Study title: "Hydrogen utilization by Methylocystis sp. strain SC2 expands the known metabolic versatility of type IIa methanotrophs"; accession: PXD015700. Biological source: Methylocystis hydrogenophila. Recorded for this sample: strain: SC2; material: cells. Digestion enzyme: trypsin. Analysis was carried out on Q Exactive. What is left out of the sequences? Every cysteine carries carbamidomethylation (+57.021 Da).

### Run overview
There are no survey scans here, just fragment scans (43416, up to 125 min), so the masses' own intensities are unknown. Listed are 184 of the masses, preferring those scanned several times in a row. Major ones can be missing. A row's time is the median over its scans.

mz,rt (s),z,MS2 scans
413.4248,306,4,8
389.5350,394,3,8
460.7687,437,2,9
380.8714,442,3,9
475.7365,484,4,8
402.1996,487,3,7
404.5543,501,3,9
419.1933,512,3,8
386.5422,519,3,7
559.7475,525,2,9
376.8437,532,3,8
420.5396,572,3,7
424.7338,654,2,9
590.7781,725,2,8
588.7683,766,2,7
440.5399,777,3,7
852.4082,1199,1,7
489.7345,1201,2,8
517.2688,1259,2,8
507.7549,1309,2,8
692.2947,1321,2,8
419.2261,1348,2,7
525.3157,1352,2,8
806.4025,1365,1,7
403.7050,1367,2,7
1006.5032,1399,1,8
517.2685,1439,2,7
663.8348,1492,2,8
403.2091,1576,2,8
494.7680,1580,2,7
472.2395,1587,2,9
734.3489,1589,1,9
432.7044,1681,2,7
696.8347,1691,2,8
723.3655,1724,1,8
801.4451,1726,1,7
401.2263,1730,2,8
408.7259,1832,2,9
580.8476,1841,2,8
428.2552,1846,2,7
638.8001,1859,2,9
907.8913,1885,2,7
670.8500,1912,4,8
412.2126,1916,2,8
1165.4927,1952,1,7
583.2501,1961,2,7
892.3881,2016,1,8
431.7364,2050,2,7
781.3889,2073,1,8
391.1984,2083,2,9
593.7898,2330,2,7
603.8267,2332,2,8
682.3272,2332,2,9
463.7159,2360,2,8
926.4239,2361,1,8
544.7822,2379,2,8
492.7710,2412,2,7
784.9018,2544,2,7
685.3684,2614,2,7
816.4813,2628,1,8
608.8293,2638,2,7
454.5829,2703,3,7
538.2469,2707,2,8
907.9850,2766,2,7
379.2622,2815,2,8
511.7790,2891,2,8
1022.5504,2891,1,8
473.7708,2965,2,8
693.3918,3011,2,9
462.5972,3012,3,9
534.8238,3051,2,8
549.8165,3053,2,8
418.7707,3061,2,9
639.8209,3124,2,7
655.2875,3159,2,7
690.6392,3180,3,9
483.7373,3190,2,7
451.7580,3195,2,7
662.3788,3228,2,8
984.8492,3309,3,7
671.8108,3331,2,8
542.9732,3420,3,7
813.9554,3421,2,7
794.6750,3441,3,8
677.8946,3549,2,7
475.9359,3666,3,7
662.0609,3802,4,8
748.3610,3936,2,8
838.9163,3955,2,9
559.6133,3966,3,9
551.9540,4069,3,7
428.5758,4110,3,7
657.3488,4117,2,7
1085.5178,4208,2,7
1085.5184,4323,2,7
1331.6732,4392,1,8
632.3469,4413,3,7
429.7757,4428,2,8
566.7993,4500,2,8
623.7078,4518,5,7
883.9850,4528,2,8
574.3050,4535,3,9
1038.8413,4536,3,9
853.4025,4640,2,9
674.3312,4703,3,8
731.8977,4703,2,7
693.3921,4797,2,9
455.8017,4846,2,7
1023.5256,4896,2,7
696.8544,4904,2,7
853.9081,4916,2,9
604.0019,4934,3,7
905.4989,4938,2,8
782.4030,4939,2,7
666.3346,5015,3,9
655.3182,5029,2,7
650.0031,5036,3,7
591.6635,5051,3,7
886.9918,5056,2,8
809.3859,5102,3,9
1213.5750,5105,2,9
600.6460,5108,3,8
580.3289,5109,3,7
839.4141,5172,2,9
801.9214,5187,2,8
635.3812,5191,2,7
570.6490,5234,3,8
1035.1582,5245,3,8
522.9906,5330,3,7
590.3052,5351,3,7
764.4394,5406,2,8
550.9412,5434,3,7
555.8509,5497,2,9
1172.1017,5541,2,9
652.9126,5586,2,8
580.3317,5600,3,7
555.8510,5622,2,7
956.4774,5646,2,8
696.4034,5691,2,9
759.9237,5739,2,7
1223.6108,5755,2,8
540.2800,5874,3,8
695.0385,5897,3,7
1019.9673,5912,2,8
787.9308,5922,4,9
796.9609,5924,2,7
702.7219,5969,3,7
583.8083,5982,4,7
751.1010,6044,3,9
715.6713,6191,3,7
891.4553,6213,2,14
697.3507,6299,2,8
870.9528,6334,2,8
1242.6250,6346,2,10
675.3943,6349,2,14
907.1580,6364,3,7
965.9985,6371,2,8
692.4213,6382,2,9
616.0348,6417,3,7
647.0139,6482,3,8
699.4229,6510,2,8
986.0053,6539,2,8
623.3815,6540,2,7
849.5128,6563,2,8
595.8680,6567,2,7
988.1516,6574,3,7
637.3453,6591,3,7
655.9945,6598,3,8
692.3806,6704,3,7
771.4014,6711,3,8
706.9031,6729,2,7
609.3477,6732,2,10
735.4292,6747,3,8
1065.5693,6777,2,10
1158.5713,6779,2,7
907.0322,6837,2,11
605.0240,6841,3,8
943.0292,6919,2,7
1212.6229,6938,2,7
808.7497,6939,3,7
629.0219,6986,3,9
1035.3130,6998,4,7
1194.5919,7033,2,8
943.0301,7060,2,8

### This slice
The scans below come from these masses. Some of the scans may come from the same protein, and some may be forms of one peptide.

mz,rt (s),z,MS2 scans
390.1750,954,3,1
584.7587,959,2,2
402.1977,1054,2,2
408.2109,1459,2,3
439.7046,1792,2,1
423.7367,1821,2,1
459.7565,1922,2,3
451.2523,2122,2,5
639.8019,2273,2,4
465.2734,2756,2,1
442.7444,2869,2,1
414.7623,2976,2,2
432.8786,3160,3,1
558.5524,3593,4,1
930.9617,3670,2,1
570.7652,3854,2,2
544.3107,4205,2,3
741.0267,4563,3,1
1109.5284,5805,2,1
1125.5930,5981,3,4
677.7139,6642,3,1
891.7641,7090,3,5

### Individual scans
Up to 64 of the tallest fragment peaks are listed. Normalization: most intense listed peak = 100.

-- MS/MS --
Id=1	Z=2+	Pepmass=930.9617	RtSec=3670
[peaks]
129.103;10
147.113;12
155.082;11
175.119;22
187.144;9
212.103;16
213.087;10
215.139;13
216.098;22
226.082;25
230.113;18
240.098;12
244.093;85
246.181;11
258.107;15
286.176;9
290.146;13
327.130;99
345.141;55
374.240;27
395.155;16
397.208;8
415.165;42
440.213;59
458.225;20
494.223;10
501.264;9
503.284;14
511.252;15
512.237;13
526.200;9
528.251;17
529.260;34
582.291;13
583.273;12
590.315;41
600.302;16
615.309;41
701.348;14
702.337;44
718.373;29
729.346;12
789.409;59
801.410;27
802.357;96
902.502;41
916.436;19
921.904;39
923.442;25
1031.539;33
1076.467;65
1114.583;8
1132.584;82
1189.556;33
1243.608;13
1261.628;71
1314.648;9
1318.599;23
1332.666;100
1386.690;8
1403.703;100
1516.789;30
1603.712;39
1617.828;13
Match: NETLAAETELAQSEGAVK (very high)
From: TolC family protein (EHO51_19025, A0A3G8MAL5, Methylocystis rosea)
What each peak is: 147.113 y1, 246.181 y2, 374.240 y4, 503.284 y5, 590.315 y6, 718.373 y7, 789.409 y8, 902.502 y9, 1031.539 y10, 1132.584 y11, 1261.628 y12, 1332.666 y13, 1403.703 y14, 1516.789 y15, 1617.828 y16, 244.093 b2, 345.141 b3, 458.225 b4, 529.260 b5, 600.302 b6, 729.346 b7, 129.103 y1-H2O, 701.348 y7-NH3, 1114.583 y11-H2O, 1243.608 y12-H2O, 1314.648 y13-H2O, 226.082 b2-H2O, 327.130 b3-H2O, 440.213 b4-H2O, 511.252 b5-H2O, 512.237 b5-NH3, 582.291 b6-H2O, 583.273 b6-NH3, 216.098 a2, 501.264 a5, 187.144 internal TL-CO, 215.139 internal TL, 240.098 internal EGA-H2O, 258.107 internal EGA, 286.176 internal TLA

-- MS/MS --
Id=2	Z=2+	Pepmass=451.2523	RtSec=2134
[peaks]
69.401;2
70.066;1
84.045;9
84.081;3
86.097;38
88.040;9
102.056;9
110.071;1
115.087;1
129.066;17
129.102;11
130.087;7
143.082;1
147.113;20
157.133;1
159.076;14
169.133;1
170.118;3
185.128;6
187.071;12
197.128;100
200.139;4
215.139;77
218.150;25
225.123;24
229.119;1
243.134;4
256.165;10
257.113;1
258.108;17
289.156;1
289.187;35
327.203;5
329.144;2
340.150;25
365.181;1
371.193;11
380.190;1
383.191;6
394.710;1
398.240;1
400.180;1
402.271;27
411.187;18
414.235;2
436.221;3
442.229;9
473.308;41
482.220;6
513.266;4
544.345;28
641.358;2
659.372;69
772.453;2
Match: EIDAALAAK (very high)
From: Ribosome-recycling factor (frr, A0A3G8M1L0, Methylocystis rosea)
What each peak is: 147.113 y1, 218.150 y2, 289.187 y3, 402.271 y4, 473.308 y5, 544.345 y6, 659.372 y7, 772.453 y8, 243.134 b2, 129.102 y1-H2O, 130.087 y1-NH3, 200.139 y2-H2O, 641.358 y7-H2O, 225.123 b2-H2O, 340.150 b3-H2O, 411.187 b4-H2O, 482.220 b5-H2O, 102.056 a1, 215.139 a2, 115.087 internal AA-CO, 143.082 internal AA, 157.133 internal AL-CO, 159.076 internal DA-CO, 185.128 internal AL, 187.071 internal DA, 229.119 internal ID, 256.165 internal AAL, 258.108 internal DAA, 327.203 internal AALA, 371.193 internal IDAA, 84.045 imm E-H2O, 84.081 imm K-NH3, 86.097 imm L/I, 88.040 imm D

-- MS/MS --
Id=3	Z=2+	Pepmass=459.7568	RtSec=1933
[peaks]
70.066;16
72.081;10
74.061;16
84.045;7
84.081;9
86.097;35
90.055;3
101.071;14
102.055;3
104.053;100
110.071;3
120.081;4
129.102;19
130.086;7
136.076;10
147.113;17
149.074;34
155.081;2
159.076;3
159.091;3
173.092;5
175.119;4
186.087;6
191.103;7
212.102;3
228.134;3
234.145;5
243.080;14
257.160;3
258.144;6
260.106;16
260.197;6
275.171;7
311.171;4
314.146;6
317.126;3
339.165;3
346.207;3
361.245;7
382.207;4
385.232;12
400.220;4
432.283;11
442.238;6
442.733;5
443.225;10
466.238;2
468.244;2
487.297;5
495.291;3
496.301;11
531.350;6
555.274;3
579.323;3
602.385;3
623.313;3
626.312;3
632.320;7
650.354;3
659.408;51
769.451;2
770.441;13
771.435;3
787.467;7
Match: MQGAVATLK (very high)
From: Ribosome-recycling factor (frr, A0A3G8M1L0, Methylocystis rosea)
What each peak is: 147.113 y1, 260.197 y2, 361.245 y3, 432.283 y4, 531.350 y5, 602.385 y6, 659.408 y7, 787.467 y8, 260.106 b2, 317.126 b3, 129.102 y1-H2O, 130.086 y1-NH3, 769.451 y8-H2O, 770.441 y8-NH3, 385.232 y8-H2O++, 243.080 b2-NH3, 155.081 internal AT-H2O, 173.092 internal AT, 186.087 internal QG, 228.134 internal GAV, 72.081 imm V, 74.061 imm T, 84.045 imm Q-NH3, 84.081 imm K-NH3, 86.097 imm L/I, 101.071 imm Q, 104.053 imm M

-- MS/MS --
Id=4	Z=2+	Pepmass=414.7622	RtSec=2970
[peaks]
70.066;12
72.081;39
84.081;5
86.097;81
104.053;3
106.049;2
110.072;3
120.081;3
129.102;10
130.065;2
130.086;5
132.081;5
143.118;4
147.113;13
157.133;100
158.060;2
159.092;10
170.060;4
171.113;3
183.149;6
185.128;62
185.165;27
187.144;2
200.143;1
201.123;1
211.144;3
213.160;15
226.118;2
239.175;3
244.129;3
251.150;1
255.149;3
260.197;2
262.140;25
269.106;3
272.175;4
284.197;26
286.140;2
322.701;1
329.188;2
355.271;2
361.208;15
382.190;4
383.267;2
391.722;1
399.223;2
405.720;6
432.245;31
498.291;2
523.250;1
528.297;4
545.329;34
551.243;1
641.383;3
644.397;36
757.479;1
Match: ALVIAVDK (very high)
From: Ribosome-recycling factor (frr, A0A3G8M1L0, Methylocystis rosea)
What each peak is: 147.113 y1, 262.140 y2, 361.208 y3, 432.245 y4, 545.329 y5, 644.397 y6, 322.701 y6++, 757.479 y7, 185.128 b2, 284.197 b3, 129.102 y1-H2O, 130.086 y1-NH3, 244.129 y2-H2O, 528.297 y5-NH3, 157.133 a2, 143.118 internal AV-CO, 171.113 internal AV, 185.165 internal LV-CO, 213.160 internal LV, 286.140 internal AVD, 383.267 internal VIAV, 399.223 internal IAVD, 72.081 imm V, 84.081 imm K-NH3, 86.097 imm L/I

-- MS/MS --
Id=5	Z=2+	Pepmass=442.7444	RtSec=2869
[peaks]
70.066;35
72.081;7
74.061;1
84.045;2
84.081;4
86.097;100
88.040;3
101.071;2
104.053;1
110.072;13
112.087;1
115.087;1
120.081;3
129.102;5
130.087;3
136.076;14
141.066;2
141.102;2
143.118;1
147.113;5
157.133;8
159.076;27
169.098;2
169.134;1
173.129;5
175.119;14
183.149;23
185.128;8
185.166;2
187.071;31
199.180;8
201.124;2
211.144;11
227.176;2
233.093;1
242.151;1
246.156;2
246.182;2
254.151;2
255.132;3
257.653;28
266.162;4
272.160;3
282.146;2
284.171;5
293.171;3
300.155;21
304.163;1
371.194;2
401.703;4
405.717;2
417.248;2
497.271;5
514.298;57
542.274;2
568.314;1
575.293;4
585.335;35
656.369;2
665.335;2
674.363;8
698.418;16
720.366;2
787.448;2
Match: DALAPLER (very high)
From: ATP-binding cassette domain-containing protein (F7D13_10390, A0ABX6EKB5, Methylocystis rosea)
What each peak is: 175.119 y1, 304.163 y2, 417.248 y3, 514.298 y4, 257.653 y4++, 585.335 y5, 293.171 y5++, 698.418 y6, 187.071 b2, 300.155 b3, 371.194 b4, 497.271 y4-NH3, 568.314 y5-NH3, 282.146 b3-H2O, 88.040 a1, 159.076 a2, 272.160 a3, 141.102 internal AP-CO, 157.133 internal AL-CO, 169.098 internal AP, 183.149 internal PL-CO, 185.128 internal AL, 211.144 internal PL, 70.066 imm P, 84.045 imm E-H2O, 86.097 imm L/I, 112.087 imm R-NH3

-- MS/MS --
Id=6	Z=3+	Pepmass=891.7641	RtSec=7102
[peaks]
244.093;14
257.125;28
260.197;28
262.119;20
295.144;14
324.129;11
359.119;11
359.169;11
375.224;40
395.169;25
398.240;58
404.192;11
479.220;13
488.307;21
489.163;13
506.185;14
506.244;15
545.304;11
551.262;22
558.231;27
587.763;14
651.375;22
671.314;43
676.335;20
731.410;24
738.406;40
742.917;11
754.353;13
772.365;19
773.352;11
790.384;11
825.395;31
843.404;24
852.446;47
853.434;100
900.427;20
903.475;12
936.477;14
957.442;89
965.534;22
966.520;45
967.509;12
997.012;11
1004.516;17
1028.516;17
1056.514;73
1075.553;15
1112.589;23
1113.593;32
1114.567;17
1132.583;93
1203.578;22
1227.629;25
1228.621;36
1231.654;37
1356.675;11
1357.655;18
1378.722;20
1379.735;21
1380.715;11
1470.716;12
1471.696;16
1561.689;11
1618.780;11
Match: unidentified

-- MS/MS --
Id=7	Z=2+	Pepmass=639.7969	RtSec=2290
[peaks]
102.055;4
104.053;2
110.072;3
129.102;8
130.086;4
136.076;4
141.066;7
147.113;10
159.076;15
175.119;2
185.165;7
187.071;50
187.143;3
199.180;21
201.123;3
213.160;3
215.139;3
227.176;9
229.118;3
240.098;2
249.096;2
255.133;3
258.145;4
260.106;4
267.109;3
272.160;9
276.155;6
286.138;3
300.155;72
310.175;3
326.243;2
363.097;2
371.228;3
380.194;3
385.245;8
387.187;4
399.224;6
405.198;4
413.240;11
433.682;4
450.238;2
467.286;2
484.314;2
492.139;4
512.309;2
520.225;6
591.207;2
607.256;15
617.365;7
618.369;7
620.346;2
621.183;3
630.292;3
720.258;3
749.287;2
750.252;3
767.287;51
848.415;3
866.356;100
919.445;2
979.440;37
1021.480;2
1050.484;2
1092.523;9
Match: unknown

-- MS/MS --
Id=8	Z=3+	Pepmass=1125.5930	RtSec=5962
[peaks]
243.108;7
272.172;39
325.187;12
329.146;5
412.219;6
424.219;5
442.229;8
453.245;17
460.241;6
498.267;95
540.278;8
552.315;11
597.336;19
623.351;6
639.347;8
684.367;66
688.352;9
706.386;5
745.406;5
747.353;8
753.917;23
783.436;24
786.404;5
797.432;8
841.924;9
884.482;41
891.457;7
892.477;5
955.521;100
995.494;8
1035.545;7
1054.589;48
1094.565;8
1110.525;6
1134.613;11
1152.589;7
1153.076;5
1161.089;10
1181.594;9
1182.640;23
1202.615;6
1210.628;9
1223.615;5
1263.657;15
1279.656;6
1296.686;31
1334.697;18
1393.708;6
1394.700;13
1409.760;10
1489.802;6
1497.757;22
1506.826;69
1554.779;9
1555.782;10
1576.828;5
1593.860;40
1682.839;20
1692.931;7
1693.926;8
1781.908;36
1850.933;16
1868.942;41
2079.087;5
Match: ASTSLLDPIHVEAYGQVSPLNQVATVSVPEPR (very high)
From: Ribosome-recycling factor (frr, A0A3G8M1L0, Methylocystis rosea)
What each peak is: 272.172 y2, 498.267 y4, 597.336 y5, 684.367 y6, 783.436 y7, 884.482 y8, 955.521 y9, 1054.589 y10, 1182.640 y11, 1296.686 y12, 1506.826 y14, 753.917 y14++, 1593.860 y15, 797.432 y15++, 1692.931 y16, 460.241 b5, 688.352 b7, 1035.545 b10, 1134.613 b11, 1263.657 b12, 1334.697 b13, 1497.757 b14, 1554.779 b15, 1682.839 b16, 841.924 b16++, 1781.908 b17, 891.457 b17++, 1868.942 b18, 2079.087 b20, 1161.089 b22++, 1210.628 b23++, 1279.656 y12-NH3, 1489.802 y14-NH3, 745.406 y14-NH3++, 1576.828 y15-NH3, 329.146 b4-H2O, 442.229 b5-H2O, 1850.933 b18-H2O, 1152.589 b22-NH3++, 243.108 internal NQ, 325.187 internal PLN, 412.219 internal QVSP, 453.245 internal PLNQ, 552.315 internal PLNQV, 623.351 internal PLNQVA, 1555.782 b15 M+1, 1693.926 y16 M+1

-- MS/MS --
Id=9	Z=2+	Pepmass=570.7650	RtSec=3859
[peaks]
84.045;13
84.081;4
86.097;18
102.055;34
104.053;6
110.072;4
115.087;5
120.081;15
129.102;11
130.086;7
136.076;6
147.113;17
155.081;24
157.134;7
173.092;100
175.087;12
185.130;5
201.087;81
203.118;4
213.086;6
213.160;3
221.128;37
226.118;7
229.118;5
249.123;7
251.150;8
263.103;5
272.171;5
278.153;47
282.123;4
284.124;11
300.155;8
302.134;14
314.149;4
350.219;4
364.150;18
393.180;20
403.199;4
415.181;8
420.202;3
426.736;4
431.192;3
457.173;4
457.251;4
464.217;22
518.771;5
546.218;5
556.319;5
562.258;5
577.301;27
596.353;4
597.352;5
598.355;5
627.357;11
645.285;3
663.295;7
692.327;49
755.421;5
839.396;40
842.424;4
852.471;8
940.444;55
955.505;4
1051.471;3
Match: AETFDLADMK (very high)
From: Ribosome-recycling factor (frr, A0A3G8M1L0, Methylocystis rosea)
What each peak is: 147.113 y1, 278.153 y2, 393.180 y3, 464.217 y4, 577.301 y5, 692.327 y6, 839.396 y7, 420.202 y7++, 940.444 y8, 201.087 b2, 302.134 b3, 129.102 y1-H2O, 130.086 y1-NH3, 1051.471 y9-H2O, 284.124 b3-H2O, 431.192 b4-H2O, 546.218 b5-H2O, 173.092 a2, 562.258 precursor-NH3++, 157.134 internal LA-CO, 185.130 internal LA, 221.128 internal TF-CO, 229.118 internal DL, 249.123 internal TF, 263.103 internal FD, 300.155 internal DLA, 364.150 internal TFD, 415.181 internal DLAD, 84.045 imm E-H2O, 84.081 imm K-NH3, 86.097 imm L/I, 102.055 imm E, 104.053 imm M, 120.081 imm F

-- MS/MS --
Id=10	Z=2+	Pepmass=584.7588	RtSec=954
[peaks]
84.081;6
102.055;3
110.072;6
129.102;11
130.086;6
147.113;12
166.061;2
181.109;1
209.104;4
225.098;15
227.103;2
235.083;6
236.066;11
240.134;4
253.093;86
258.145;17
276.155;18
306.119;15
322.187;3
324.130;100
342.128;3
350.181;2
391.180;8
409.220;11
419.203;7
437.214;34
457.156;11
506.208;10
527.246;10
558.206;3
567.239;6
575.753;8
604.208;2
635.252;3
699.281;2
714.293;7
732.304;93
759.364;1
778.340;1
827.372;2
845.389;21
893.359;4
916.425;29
Match: DHAIPEDDEK (very high)
From: Ribosome-recycling factor (frr, A0A3G8M1L0, Methylocystis rosea)
What each peak is: 147.113 y1, 276.155 y2, 391.180 y3, 506.208 y4, 635.252 y5, 732.304 y6, 845.389 y7, 916.425 y8, 527.246 y9++, 253.093 b2, 324.130 b3, 437.214 b4, 778.340 b7, 893.359 b8, 129.102 y1-H2O, 130.086 y1-NH3, 258.145 y2-H2O, 714.293 y6-H2O, 827.372 y7-H2O, 235.083 b2-H2O, 306.119 b3-H2O, 419.203 b4-H2O, 225.098 a2, 409.220 a4, 575.753 precursor-H2O++, 181.109 internal HA-CO, 209.104 internal HA, 227.103 internal PE, 322.187 internal HAI, 342.128 internal PED, 457.156 internal PEDD, 84.081 imm K-NH3, 102.055 imm E, 110.072 imm H

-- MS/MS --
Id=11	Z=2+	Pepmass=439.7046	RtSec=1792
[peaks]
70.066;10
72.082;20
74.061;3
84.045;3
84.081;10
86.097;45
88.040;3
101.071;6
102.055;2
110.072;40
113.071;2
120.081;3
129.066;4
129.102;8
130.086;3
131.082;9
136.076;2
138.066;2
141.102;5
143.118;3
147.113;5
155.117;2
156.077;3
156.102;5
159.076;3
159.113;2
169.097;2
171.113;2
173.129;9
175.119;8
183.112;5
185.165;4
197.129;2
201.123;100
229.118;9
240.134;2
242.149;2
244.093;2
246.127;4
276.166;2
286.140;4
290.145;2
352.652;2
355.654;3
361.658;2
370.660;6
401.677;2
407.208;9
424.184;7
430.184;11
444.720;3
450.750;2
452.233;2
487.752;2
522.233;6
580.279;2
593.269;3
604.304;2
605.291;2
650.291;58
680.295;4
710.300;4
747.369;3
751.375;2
Match: DIGADMTR (very high)
From: TolC family protein (EHO51_19025, A0A3G8MAL5, Methylocystis rosea)
What each peak is: 175.119 y1, 276.166 y2, 407.208 y3, 522.233 y4, 593.269 y5, 650.291 y6, 229.118 b2, 286.140 b3, 88.040 a1, 201.123 a2, 101.071 internal GA-CO, 129.066 internal GA, 143.118 internal IG-CO, 171.113 internal IG, 242.149 internal IGA, 244.093 internal GAD, 74.061 imm T, 86.097 imm L/I

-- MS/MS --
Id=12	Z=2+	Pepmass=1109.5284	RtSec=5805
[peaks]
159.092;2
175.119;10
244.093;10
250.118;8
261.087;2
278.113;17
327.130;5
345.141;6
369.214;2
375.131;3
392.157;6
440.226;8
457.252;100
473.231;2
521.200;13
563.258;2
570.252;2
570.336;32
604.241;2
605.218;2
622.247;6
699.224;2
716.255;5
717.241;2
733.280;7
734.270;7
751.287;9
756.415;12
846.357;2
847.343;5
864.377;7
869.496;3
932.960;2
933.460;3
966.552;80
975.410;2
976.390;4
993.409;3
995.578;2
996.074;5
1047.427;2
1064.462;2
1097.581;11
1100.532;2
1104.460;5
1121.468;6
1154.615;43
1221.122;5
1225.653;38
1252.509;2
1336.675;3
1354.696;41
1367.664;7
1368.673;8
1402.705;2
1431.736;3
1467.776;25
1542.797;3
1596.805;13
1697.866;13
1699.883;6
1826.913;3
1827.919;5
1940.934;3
Match: NYNETEIEAGMPLWLPGQR (very high)
From: TolC family protein (EHO51_19025, A0A3G8MAL5, Methylocystis rosea)
What each peak is: 175.119 y1, 457.252 y4, 570.336 y5, 756.415 y6, 869.496 y7, 966.552 y8, 1097.581 y9, 1154.615 y10, 1225.653 y11, 1354.696 y12, 1467.776 y13, 1596.805 y14, 1697.866 y15, 1826.913 y16, 1940.934 y17, 278.113 b2, 392.157 b3, 521.200 b4, 622.247 b5, 751.287 b6, 864.377 b7, 993.409 b8, 1064.462 b9, 1121.468 b10, 1252.509 b11, 440.226 y4-NH3, 1336.675 y12-H2O, 261.087 b2-NH3, 375.131 b3-NH3, 604.241 b5-H2O, 605.218 b5-NH3, 733.280 b6-H2O, 734.270 b6-NH3, 846.357 b7-H2O, 847.343 b7-NH3, 975.410 b8-H2O, 976.390 b8-NH3, 1047.427 b9-NH3, 1104.460 b10-NH3, 250.118 a2, 1100.532 precursor-H2O++, 244.093 internal NE, 327.130 internal NET-H2O, 345.141 internal NET, 159.092 imm W, 1827.919 y16 M+1

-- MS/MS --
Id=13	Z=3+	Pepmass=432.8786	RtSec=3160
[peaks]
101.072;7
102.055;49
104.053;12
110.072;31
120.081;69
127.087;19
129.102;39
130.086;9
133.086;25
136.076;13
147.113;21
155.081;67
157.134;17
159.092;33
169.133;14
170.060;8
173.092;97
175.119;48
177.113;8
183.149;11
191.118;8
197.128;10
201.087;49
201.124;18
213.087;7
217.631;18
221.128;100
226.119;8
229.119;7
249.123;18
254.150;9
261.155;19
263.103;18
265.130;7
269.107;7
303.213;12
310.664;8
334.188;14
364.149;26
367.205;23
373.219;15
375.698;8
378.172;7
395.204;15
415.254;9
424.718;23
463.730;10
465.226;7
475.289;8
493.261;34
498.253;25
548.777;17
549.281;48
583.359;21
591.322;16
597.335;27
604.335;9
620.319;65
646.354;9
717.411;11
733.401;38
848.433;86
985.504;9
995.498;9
Against scan 9, the neutral mass is about 156.10 Da heavier. The peaks in common include that scan's b2. Moved by the same mass: that scan's y1 to 303.213 (y2 here), y3 to 549.281 (y4 here), y4 to 620.319 (y5 here), y5 to 733.401 (y6 here), y6 to 848.433 (y7 here).
Match: AETFDLADMKR (very high)
From: Ribosome-recycling factor (frr, A0A3G8M1L0, Methylocystis rosea)
What each peak is: 175.119 y1, 303.213 y2, 217.631 y3++, 549.281 y4, 620.319 y5, 310.664 y5++, 733.401 y6, 367.205 y6++, 848.433 y7, 424.718 y7++, 995.498 y8, 498.253 y8++, 548.777 y9++, 201.087 b2, 173.092 a2, 201.124 internal DL-CO, 221.128 internal TF-CO, 229.119 internal DL, 249.123 internal TF, 263.103 internal FD, 364.149 internal TFD, 102.055 imm E, 104.053 imm M, 120.081 imm F

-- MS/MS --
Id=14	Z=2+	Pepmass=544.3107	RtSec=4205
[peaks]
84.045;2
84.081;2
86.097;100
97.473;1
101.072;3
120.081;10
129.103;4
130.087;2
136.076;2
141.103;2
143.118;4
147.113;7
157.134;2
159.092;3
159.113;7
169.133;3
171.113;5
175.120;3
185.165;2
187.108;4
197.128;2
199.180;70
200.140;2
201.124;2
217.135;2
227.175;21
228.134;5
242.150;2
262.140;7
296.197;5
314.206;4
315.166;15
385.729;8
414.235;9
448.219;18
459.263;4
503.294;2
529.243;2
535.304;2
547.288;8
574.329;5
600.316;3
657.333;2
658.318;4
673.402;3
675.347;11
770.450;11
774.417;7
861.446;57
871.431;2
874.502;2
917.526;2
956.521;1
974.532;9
Match: LLSVQVWDK (very high)
From: Ribosome-recycling factor (frr, A0A3G8M1L0, Methylocystis rosea)
What each peak is: 147.113 y1, 262.140 y2, 448.219 y3, 547.288 y4, 675.347 y5, 774.417 y6, 861.446 y7, 974.532 y8, 227.175 b2, 314.206 b3, 129.103 y1-H2O, 130.087 y1-NH3, 657.333 y5-H2O, 658.318 y5-NH3, 956.521 y8-H2O, 296.197 b3-H2O, 199.180 a2, 535.304 precursor-H2O++, 159.113 internal SV-CO, 187.108 internal SV, 200.140 internal VQ-CO, 201.124 internal LS, 228.134 internal VQ, 315.166 internal SVQ, 414.235 internal SVQV, 529.243 internal QVWD, 84.045 imm Q-NH3, 84.081 imm K-NH3, 86.097 imm L/I, 101.072 imm Q, 159.092 imm W
Probable second peptide in the scan: AVFPVAGLGTR (2+, m/z 544.32): 171.113 b2, 175.120 y1, 503.294 y5, 574.329 y6, 673.402 y7, 770.450 y8, 917.526 y9

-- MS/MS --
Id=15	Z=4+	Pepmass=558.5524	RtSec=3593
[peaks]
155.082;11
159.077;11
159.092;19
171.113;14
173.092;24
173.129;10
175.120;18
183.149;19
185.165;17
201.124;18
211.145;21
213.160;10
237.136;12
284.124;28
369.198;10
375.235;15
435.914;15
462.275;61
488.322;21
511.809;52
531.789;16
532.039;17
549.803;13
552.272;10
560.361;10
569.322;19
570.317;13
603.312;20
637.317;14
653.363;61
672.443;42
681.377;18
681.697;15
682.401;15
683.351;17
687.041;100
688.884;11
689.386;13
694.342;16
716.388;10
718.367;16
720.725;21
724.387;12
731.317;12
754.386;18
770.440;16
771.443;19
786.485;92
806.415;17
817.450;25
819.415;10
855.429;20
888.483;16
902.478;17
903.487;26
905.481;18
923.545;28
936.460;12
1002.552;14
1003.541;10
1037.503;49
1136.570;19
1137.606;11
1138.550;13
Match: ATTVRPGGDAPADVHNLAILSR (very high)
From: Endonuclease/exonuclease/phosphatase family protein (EHO51_08010, A0A3G8M780, Methylocystis rosea)
What each peak is: 175.120 y1, 375.235 y3, 488.322 y4, 672.443 y6, 786.485 y7, 923.545 y8, 462.275 y8++, 511.809 y9++, 569.322 y10++, 653.363 y12++, 435.914 y12+++, 688.884 y13++, 687.041 y20+++, 720.725 y21+++, 173.092 b2, 855.429 b9, 155.082 b2-H2O, 173.129 internal TV-CO, 201.124 internal TV, 237.136 internal VH, 284.124 internal DAP, 689.386 y13++ M+1

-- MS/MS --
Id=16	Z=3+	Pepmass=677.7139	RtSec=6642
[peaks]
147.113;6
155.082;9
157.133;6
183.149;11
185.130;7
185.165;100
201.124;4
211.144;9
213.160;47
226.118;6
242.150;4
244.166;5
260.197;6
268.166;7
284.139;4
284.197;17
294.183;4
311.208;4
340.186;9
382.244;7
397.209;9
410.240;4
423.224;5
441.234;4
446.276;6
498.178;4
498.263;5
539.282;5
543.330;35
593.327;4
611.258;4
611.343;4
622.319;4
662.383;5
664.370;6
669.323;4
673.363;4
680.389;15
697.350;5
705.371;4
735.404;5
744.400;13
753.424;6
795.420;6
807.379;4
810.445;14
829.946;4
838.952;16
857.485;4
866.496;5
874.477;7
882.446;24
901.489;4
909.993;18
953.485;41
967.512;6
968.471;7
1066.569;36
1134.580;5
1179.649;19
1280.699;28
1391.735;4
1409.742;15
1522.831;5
Match: VIAAGPLETLLASDHPWLK (very high)
From: a variant or close relative of ATP-binding cassette domain-containing protein (F7D13_10390, A0ABX6EKB5, Methylocystis rosea)
What each peak is: 147.113 y1, 260.197 y2, 446.276 y3, 543.330 y4, 680.389 y5, 795.420 y6, 882.446 y7, 953.485 y8, 1066.569 y9, 1179.649 y10, 1280.699 y11, 1409.742 y12, 705.371 y12++, 1522.831 y13, 810.445 y14++, 838.952 y15++, 874.477 y16++, 909.993 y17++, 213.160 b2, 284.197 b3, 1391.735 y12-H2O, 829.946 y15-H2O++, 185.165 a2, 155.082 internal GP, 157.133 internal IA-CO, 183.149 internal PL-CO, 185.130 internal IA, 211.144 internal PL, 226.118 internal AGP, 268.166 internal GPL, 284.139 internal PW, 340.186 internal PLE, 397.209 internal GPLE, 441.234 internal PLET

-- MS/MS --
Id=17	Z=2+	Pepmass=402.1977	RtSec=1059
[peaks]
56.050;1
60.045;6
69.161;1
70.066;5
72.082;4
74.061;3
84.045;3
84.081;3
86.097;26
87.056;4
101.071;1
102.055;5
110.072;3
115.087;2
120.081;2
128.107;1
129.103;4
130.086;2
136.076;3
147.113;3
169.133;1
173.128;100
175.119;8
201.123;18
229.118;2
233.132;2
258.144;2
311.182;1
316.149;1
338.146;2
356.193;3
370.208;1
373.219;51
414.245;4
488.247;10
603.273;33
Match: SLDPSER (low)
From: TolC family protein (EHO51_19025, A0A3G8MAL5, Methylocystis rosea), if the peptide is right
What each peak is: 175.119 y1, 488.247 y4, 603.273 y5, 201.123 b2, 316.149 b3, 60.045 a1, 173.128 a2, 229.118 internal LD, 70.066 imm P, 84.045 imm E-H2O, 86.097 imm L/I, 102.055 imm E

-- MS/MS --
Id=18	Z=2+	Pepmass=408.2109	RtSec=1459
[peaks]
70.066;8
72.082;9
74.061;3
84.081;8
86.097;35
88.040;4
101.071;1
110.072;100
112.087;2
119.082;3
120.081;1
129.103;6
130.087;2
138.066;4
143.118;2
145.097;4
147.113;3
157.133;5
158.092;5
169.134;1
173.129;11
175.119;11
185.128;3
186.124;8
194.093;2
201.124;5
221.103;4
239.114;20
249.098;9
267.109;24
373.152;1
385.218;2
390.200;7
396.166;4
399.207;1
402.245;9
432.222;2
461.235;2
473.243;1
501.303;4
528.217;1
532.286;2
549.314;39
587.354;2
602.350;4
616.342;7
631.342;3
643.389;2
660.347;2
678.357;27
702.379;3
Match: HEFGGLR (very high)
From: Ribosome-recycling factor (frr, A0A3G8M1L0, Methylocystis rosea)
What each peak is: 175.119 y1, 402.245 y4, 549.314 y5, 678.357 y6, 267.109 b2, 528.217 b5, 158.092 y1-NH3, 385.218 y4-NH3, 532.286 y5-NH3, 660.347 y6-H2O, 249.098 b2-H2O, 396.166 b3-H2O, 239.114 a2, 399.207 precursor-H2O++, 86.097 imm L/I, 110.072 imm H, 112.087 imm R-NH3, 120.081 imm F

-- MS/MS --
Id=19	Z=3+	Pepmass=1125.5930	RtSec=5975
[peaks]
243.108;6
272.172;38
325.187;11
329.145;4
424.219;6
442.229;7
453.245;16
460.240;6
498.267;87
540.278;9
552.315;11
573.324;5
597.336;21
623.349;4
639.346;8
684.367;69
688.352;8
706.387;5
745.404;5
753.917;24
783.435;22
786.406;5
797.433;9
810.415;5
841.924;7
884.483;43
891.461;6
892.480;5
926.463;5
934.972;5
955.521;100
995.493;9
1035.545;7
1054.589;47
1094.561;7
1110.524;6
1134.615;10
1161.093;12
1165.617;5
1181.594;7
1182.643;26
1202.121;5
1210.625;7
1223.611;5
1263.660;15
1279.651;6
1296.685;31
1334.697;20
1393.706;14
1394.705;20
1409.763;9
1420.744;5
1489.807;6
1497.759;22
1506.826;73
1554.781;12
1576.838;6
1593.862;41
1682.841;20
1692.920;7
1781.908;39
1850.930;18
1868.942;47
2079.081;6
Same precursor as scan 8 and at about the same time. The peaks in common include that scan's y10, y11, y12, y14, y14++, y15, y15++ and y16.
Match: ASTSLLDPIHVEAYGQVSPLNQVATVSVPEPR (very high)
From: Ribosome-recycling factor (frr, A0A3G8M1L0, Methylocystis rosea)
What each peak is: 272.172 y2, 498.267 y4, 597.336 y5, 684.367 y6, 783.435 y7, 884.483 y8, 955.521 y9, 1054.589 y10, 1182.643 y11, 1296.685 y12, 1409.763 y13, 1506.826 y14, 753.917 y14++, 1593.862 y15, 797.433 y15++, 1692.920 y16, 460.240 b5, 573.324 b6, 688.352 b7, 1035.545 b10, 1134.615 b11, 1263.660 b12, 1334.697 b13, 1497.759 b14, 1554.781 b15, 1682.841 b16, 841.924 b16++, 1781.908 b17, 891.461 b17++, 1868.942 b18, 934.972 b18++, 2079.081 b20, 1161.093 b22++, 1210.625 b23++, 1165.617 y11-NH3, 1489.807 y14-NH3, 745.404 y14-NH3++, 1576.838 y15-NH3, 329.145 b4-H2O, 442.229 b5-H2O, 1850.930 b18-H2O, 926.463 b18-NH3++, 1202.121 b23-NH3++, 243.108 internal NQ, 325.187 internal PLN, 453.245 internal PLNQ, 552.315 internal PLNQV, 623.349 internal PLNQVA

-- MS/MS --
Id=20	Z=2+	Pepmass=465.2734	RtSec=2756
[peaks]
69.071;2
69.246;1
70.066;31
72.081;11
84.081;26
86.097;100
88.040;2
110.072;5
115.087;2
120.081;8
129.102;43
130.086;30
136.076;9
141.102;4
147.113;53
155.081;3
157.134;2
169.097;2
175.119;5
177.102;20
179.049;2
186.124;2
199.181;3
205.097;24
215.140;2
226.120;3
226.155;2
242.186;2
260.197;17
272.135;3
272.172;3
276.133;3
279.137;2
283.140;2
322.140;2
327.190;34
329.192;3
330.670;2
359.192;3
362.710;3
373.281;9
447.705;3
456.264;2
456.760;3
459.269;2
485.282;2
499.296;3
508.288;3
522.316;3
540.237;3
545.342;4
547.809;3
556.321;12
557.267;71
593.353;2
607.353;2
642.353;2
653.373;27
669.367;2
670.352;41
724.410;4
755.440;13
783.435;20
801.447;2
Match: RDGLDILK (low); alternatively RDGIDILK (very low)
I/L variants: identical fragment masses.
From: Ribosome-recycling factor (frr, A0A3G8M1L0, Methylocystis rosea)
What each peak is, taking the likeliest candidate: 147.113 y1, 260.197 y2, 373.281 y3, 272.135 b2, 557.267 b5, 279.137 b5++, 670.352 b6, 783.435 b7, 129.102 y1-H2O, 130.086 y1-NH3, 242.186 y2-H2O, 540.237 b5-NH3, 642.353 a6, 755.440 a7, 456.264 precursor-H2O++, 456.760 precursor-NH3++, 84.081 imm K-NH3, 86.097 imm L/I, 88.040 imm D
Probable second peptide in the scan: GFAPGGIGPR (2+, m/z 464.75): 175.119 y1, 205.097 b2, 272.172 y2, 276.133 b3, 329.192 y3, 499.296 y5, 556.321 y6, 653.373 y7, 724.410 y8

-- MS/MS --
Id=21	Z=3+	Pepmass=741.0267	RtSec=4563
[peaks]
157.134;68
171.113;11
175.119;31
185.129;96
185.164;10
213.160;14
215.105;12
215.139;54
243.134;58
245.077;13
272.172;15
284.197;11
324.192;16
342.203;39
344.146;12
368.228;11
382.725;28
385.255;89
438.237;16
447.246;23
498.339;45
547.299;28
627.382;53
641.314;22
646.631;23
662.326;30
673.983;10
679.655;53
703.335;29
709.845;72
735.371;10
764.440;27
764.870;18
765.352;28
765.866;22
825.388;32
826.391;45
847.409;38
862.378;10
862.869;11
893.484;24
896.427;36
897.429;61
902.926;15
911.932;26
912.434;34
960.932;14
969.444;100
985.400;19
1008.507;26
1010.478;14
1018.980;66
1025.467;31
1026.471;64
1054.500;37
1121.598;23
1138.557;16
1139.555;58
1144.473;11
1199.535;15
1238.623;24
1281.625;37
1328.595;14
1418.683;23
Match: not identified

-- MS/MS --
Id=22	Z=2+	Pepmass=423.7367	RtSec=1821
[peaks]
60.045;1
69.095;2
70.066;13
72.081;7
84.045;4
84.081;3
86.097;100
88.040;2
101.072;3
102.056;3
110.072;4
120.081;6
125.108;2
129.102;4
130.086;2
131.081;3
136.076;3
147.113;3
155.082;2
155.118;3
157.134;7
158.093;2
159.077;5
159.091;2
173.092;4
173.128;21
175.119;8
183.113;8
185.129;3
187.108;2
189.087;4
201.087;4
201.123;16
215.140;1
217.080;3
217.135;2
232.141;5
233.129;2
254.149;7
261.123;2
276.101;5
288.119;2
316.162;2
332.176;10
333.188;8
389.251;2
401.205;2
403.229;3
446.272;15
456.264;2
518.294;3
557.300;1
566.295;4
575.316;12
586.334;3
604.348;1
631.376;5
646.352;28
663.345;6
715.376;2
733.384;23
Match: LSAELTGR (very high)
From: Tat pathway signal protein (F7D13_06650, A0ABX6EG45, Methylocystis rosea)
What each peak is: 175.119 y1, 232.141 y2, 333.188 y3, 446.272 y4, 575.316 y5, 646.352 y6, 733.384 y7, 201.123 b2, 401.205 b4, 158.093 y1-NH3, 316.162 y3-NH3, 557.300 y5-H2O, 715.376 y7-H2O, 183.113 b2-H2O, 254.149 b3-H2O, 173.128 a2, 131.081 internal SA-CO, 159.077 internal SA, 173.092 internal AE-CO, 201.087 internal AE, 215.140 internal LT, 288.119 internal SAE, 60.045 imm S, 84.045 imm E-H2O, 86.097 imm L/I, 102.056 imm E

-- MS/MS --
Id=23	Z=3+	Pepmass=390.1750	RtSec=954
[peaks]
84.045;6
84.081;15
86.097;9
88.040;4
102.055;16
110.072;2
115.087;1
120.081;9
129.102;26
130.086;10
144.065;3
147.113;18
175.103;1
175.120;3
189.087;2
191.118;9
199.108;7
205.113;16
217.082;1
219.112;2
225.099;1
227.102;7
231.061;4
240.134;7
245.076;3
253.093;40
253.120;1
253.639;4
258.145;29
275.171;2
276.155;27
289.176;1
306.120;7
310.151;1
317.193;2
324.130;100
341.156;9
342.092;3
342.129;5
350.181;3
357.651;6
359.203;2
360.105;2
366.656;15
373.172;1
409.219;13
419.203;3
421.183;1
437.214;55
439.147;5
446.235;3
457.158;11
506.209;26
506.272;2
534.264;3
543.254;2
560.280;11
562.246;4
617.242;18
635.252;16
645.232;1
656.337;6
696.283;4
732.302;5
The same neutral mass as scan 10, in a different charge state and at about the same time. Shared peaks include scan 10's b2, b3, b4, y1, y2, y4, y5 and y6.
Match: DHAIPEDDEK (very high)
From: Ribosome-recycling factor (frr, A0A3G8M1L0, Methylocystis rosea)
What each peak is: 147.113 y1, 276.155 y2, 506.209 y4, 635.252 y5, 732.302 y6, 366.656 y6++, 253.093 b2, 324.130 b3, 437.214 b4, 219.112 b4++, 534.264 b5, 129.102 y1-H2O, 130.086 y1-NH3, 258.145 y2-H2O, 373.172 y3-H2O, 617.242 y5-H2O, 357.651 y6-H2O++, 306.120 b3-H2O, 419.203 b4-H2O, 88.040 a1, 225.099 a2, 409.219 a4, 506.272 a5, 199.108 internal PE-CO, 217.082 internal ED-CO, 227.102 internal PE, 231.061 internal DD, 245.076 internal ED, 342.092 internal EDD-H2O, 342.129 internal PED, 360.105 internal EDD, 457.158 internal PEDD, 84.045 imm E-H2O, 84.081 imm K-NH3, 86.097 imm L/I, 102.055 imm E, 110.072 imm H

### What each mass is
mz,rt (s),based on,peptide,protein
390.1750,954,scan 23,DHAIPEDDEK,frr
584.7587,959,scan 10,DHAIPEDDEK,frr
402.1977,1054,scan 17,SLDPSER (uncertain),"TolC family protein (A0A3G8MAL5), if the peptide is right"
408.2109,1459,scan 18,HEFGGLR,frr
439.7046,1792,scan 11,DIGADMTR,TolC family protein (A0A3G8MAL5)
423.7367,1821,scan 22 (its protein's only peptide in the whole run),LSAELTGR,Tat pathway signal protein (A0ABX6EG45) (rests on one peptide)
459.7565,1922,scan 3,MQGAVATLK,frr
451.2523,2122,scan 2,EIDAALAAK,frr
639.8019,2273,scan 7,unassigned,-
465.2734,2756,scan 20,RDGLDILK (I or L uncertain),frr
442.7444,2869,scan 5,DALAPLER,ATP-binding cassette domain-containing protein (A0ABX6EKB5)
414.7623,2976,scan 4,ALVIAVDK,frr
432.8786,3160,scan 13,AETFDLADMKR,frr
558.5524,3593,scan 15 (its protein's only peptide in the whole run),ATTVRPGGDAPADVHNLAILSR,Endonuclease/exonuclease/phosphatase family protein (A0A3G8M780) (rests on one peptide)
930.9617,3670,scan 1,NETLAAETELAQSEGAVK,TolC family protein (A0A3G8MAL5)
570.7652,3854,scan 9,AETFDLADMK,frr
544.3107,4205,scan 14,LLSVQVWDK,frr
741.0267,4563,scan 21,unassigned,-
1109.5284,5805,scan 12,NYNETEIEAGMPLWLPGQR,TolC family protein (A0A3G8MAL5)
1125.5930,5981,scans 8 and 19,ASTSLLDPIHVEAYGQVSPLNQVATVSVPEPR,frr
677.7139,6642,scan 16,VIAAGPLETLLASDHPWLK,a variant or close relative of ATP-binding cassette domain-containing protein (A0ABX6EKB5)
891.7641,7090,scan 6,unassigned,-

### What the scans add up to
- Scans 1, 11 and 12: 3 peptides of TolC family protein (EHO51_19025, A0A3G8MAL5, Methylocystis rosea). These scans cover residues 123-141, 196-203 and 220-237 of its 456 residues. Scan 17 may belong here too.
- Scans 2, 3, 4, 8, 9, 10, 13, 14, 18, 19, 20 and 23: 10 peptides of Ribosome-recycling factor (frr, A0A3G8M1L0, Methylocystis rosea). These scans cover residues 2-12, 14-29, 33-81, 134-141, 146-155 and 171-179 of its 186 residues.
- Scans 5 and 16: 2 peptides of ATP-binding cassette domain-containing protein (F7D13_10390, A0ABX6EKB5, Methylocystis rosea) or of its close relatives.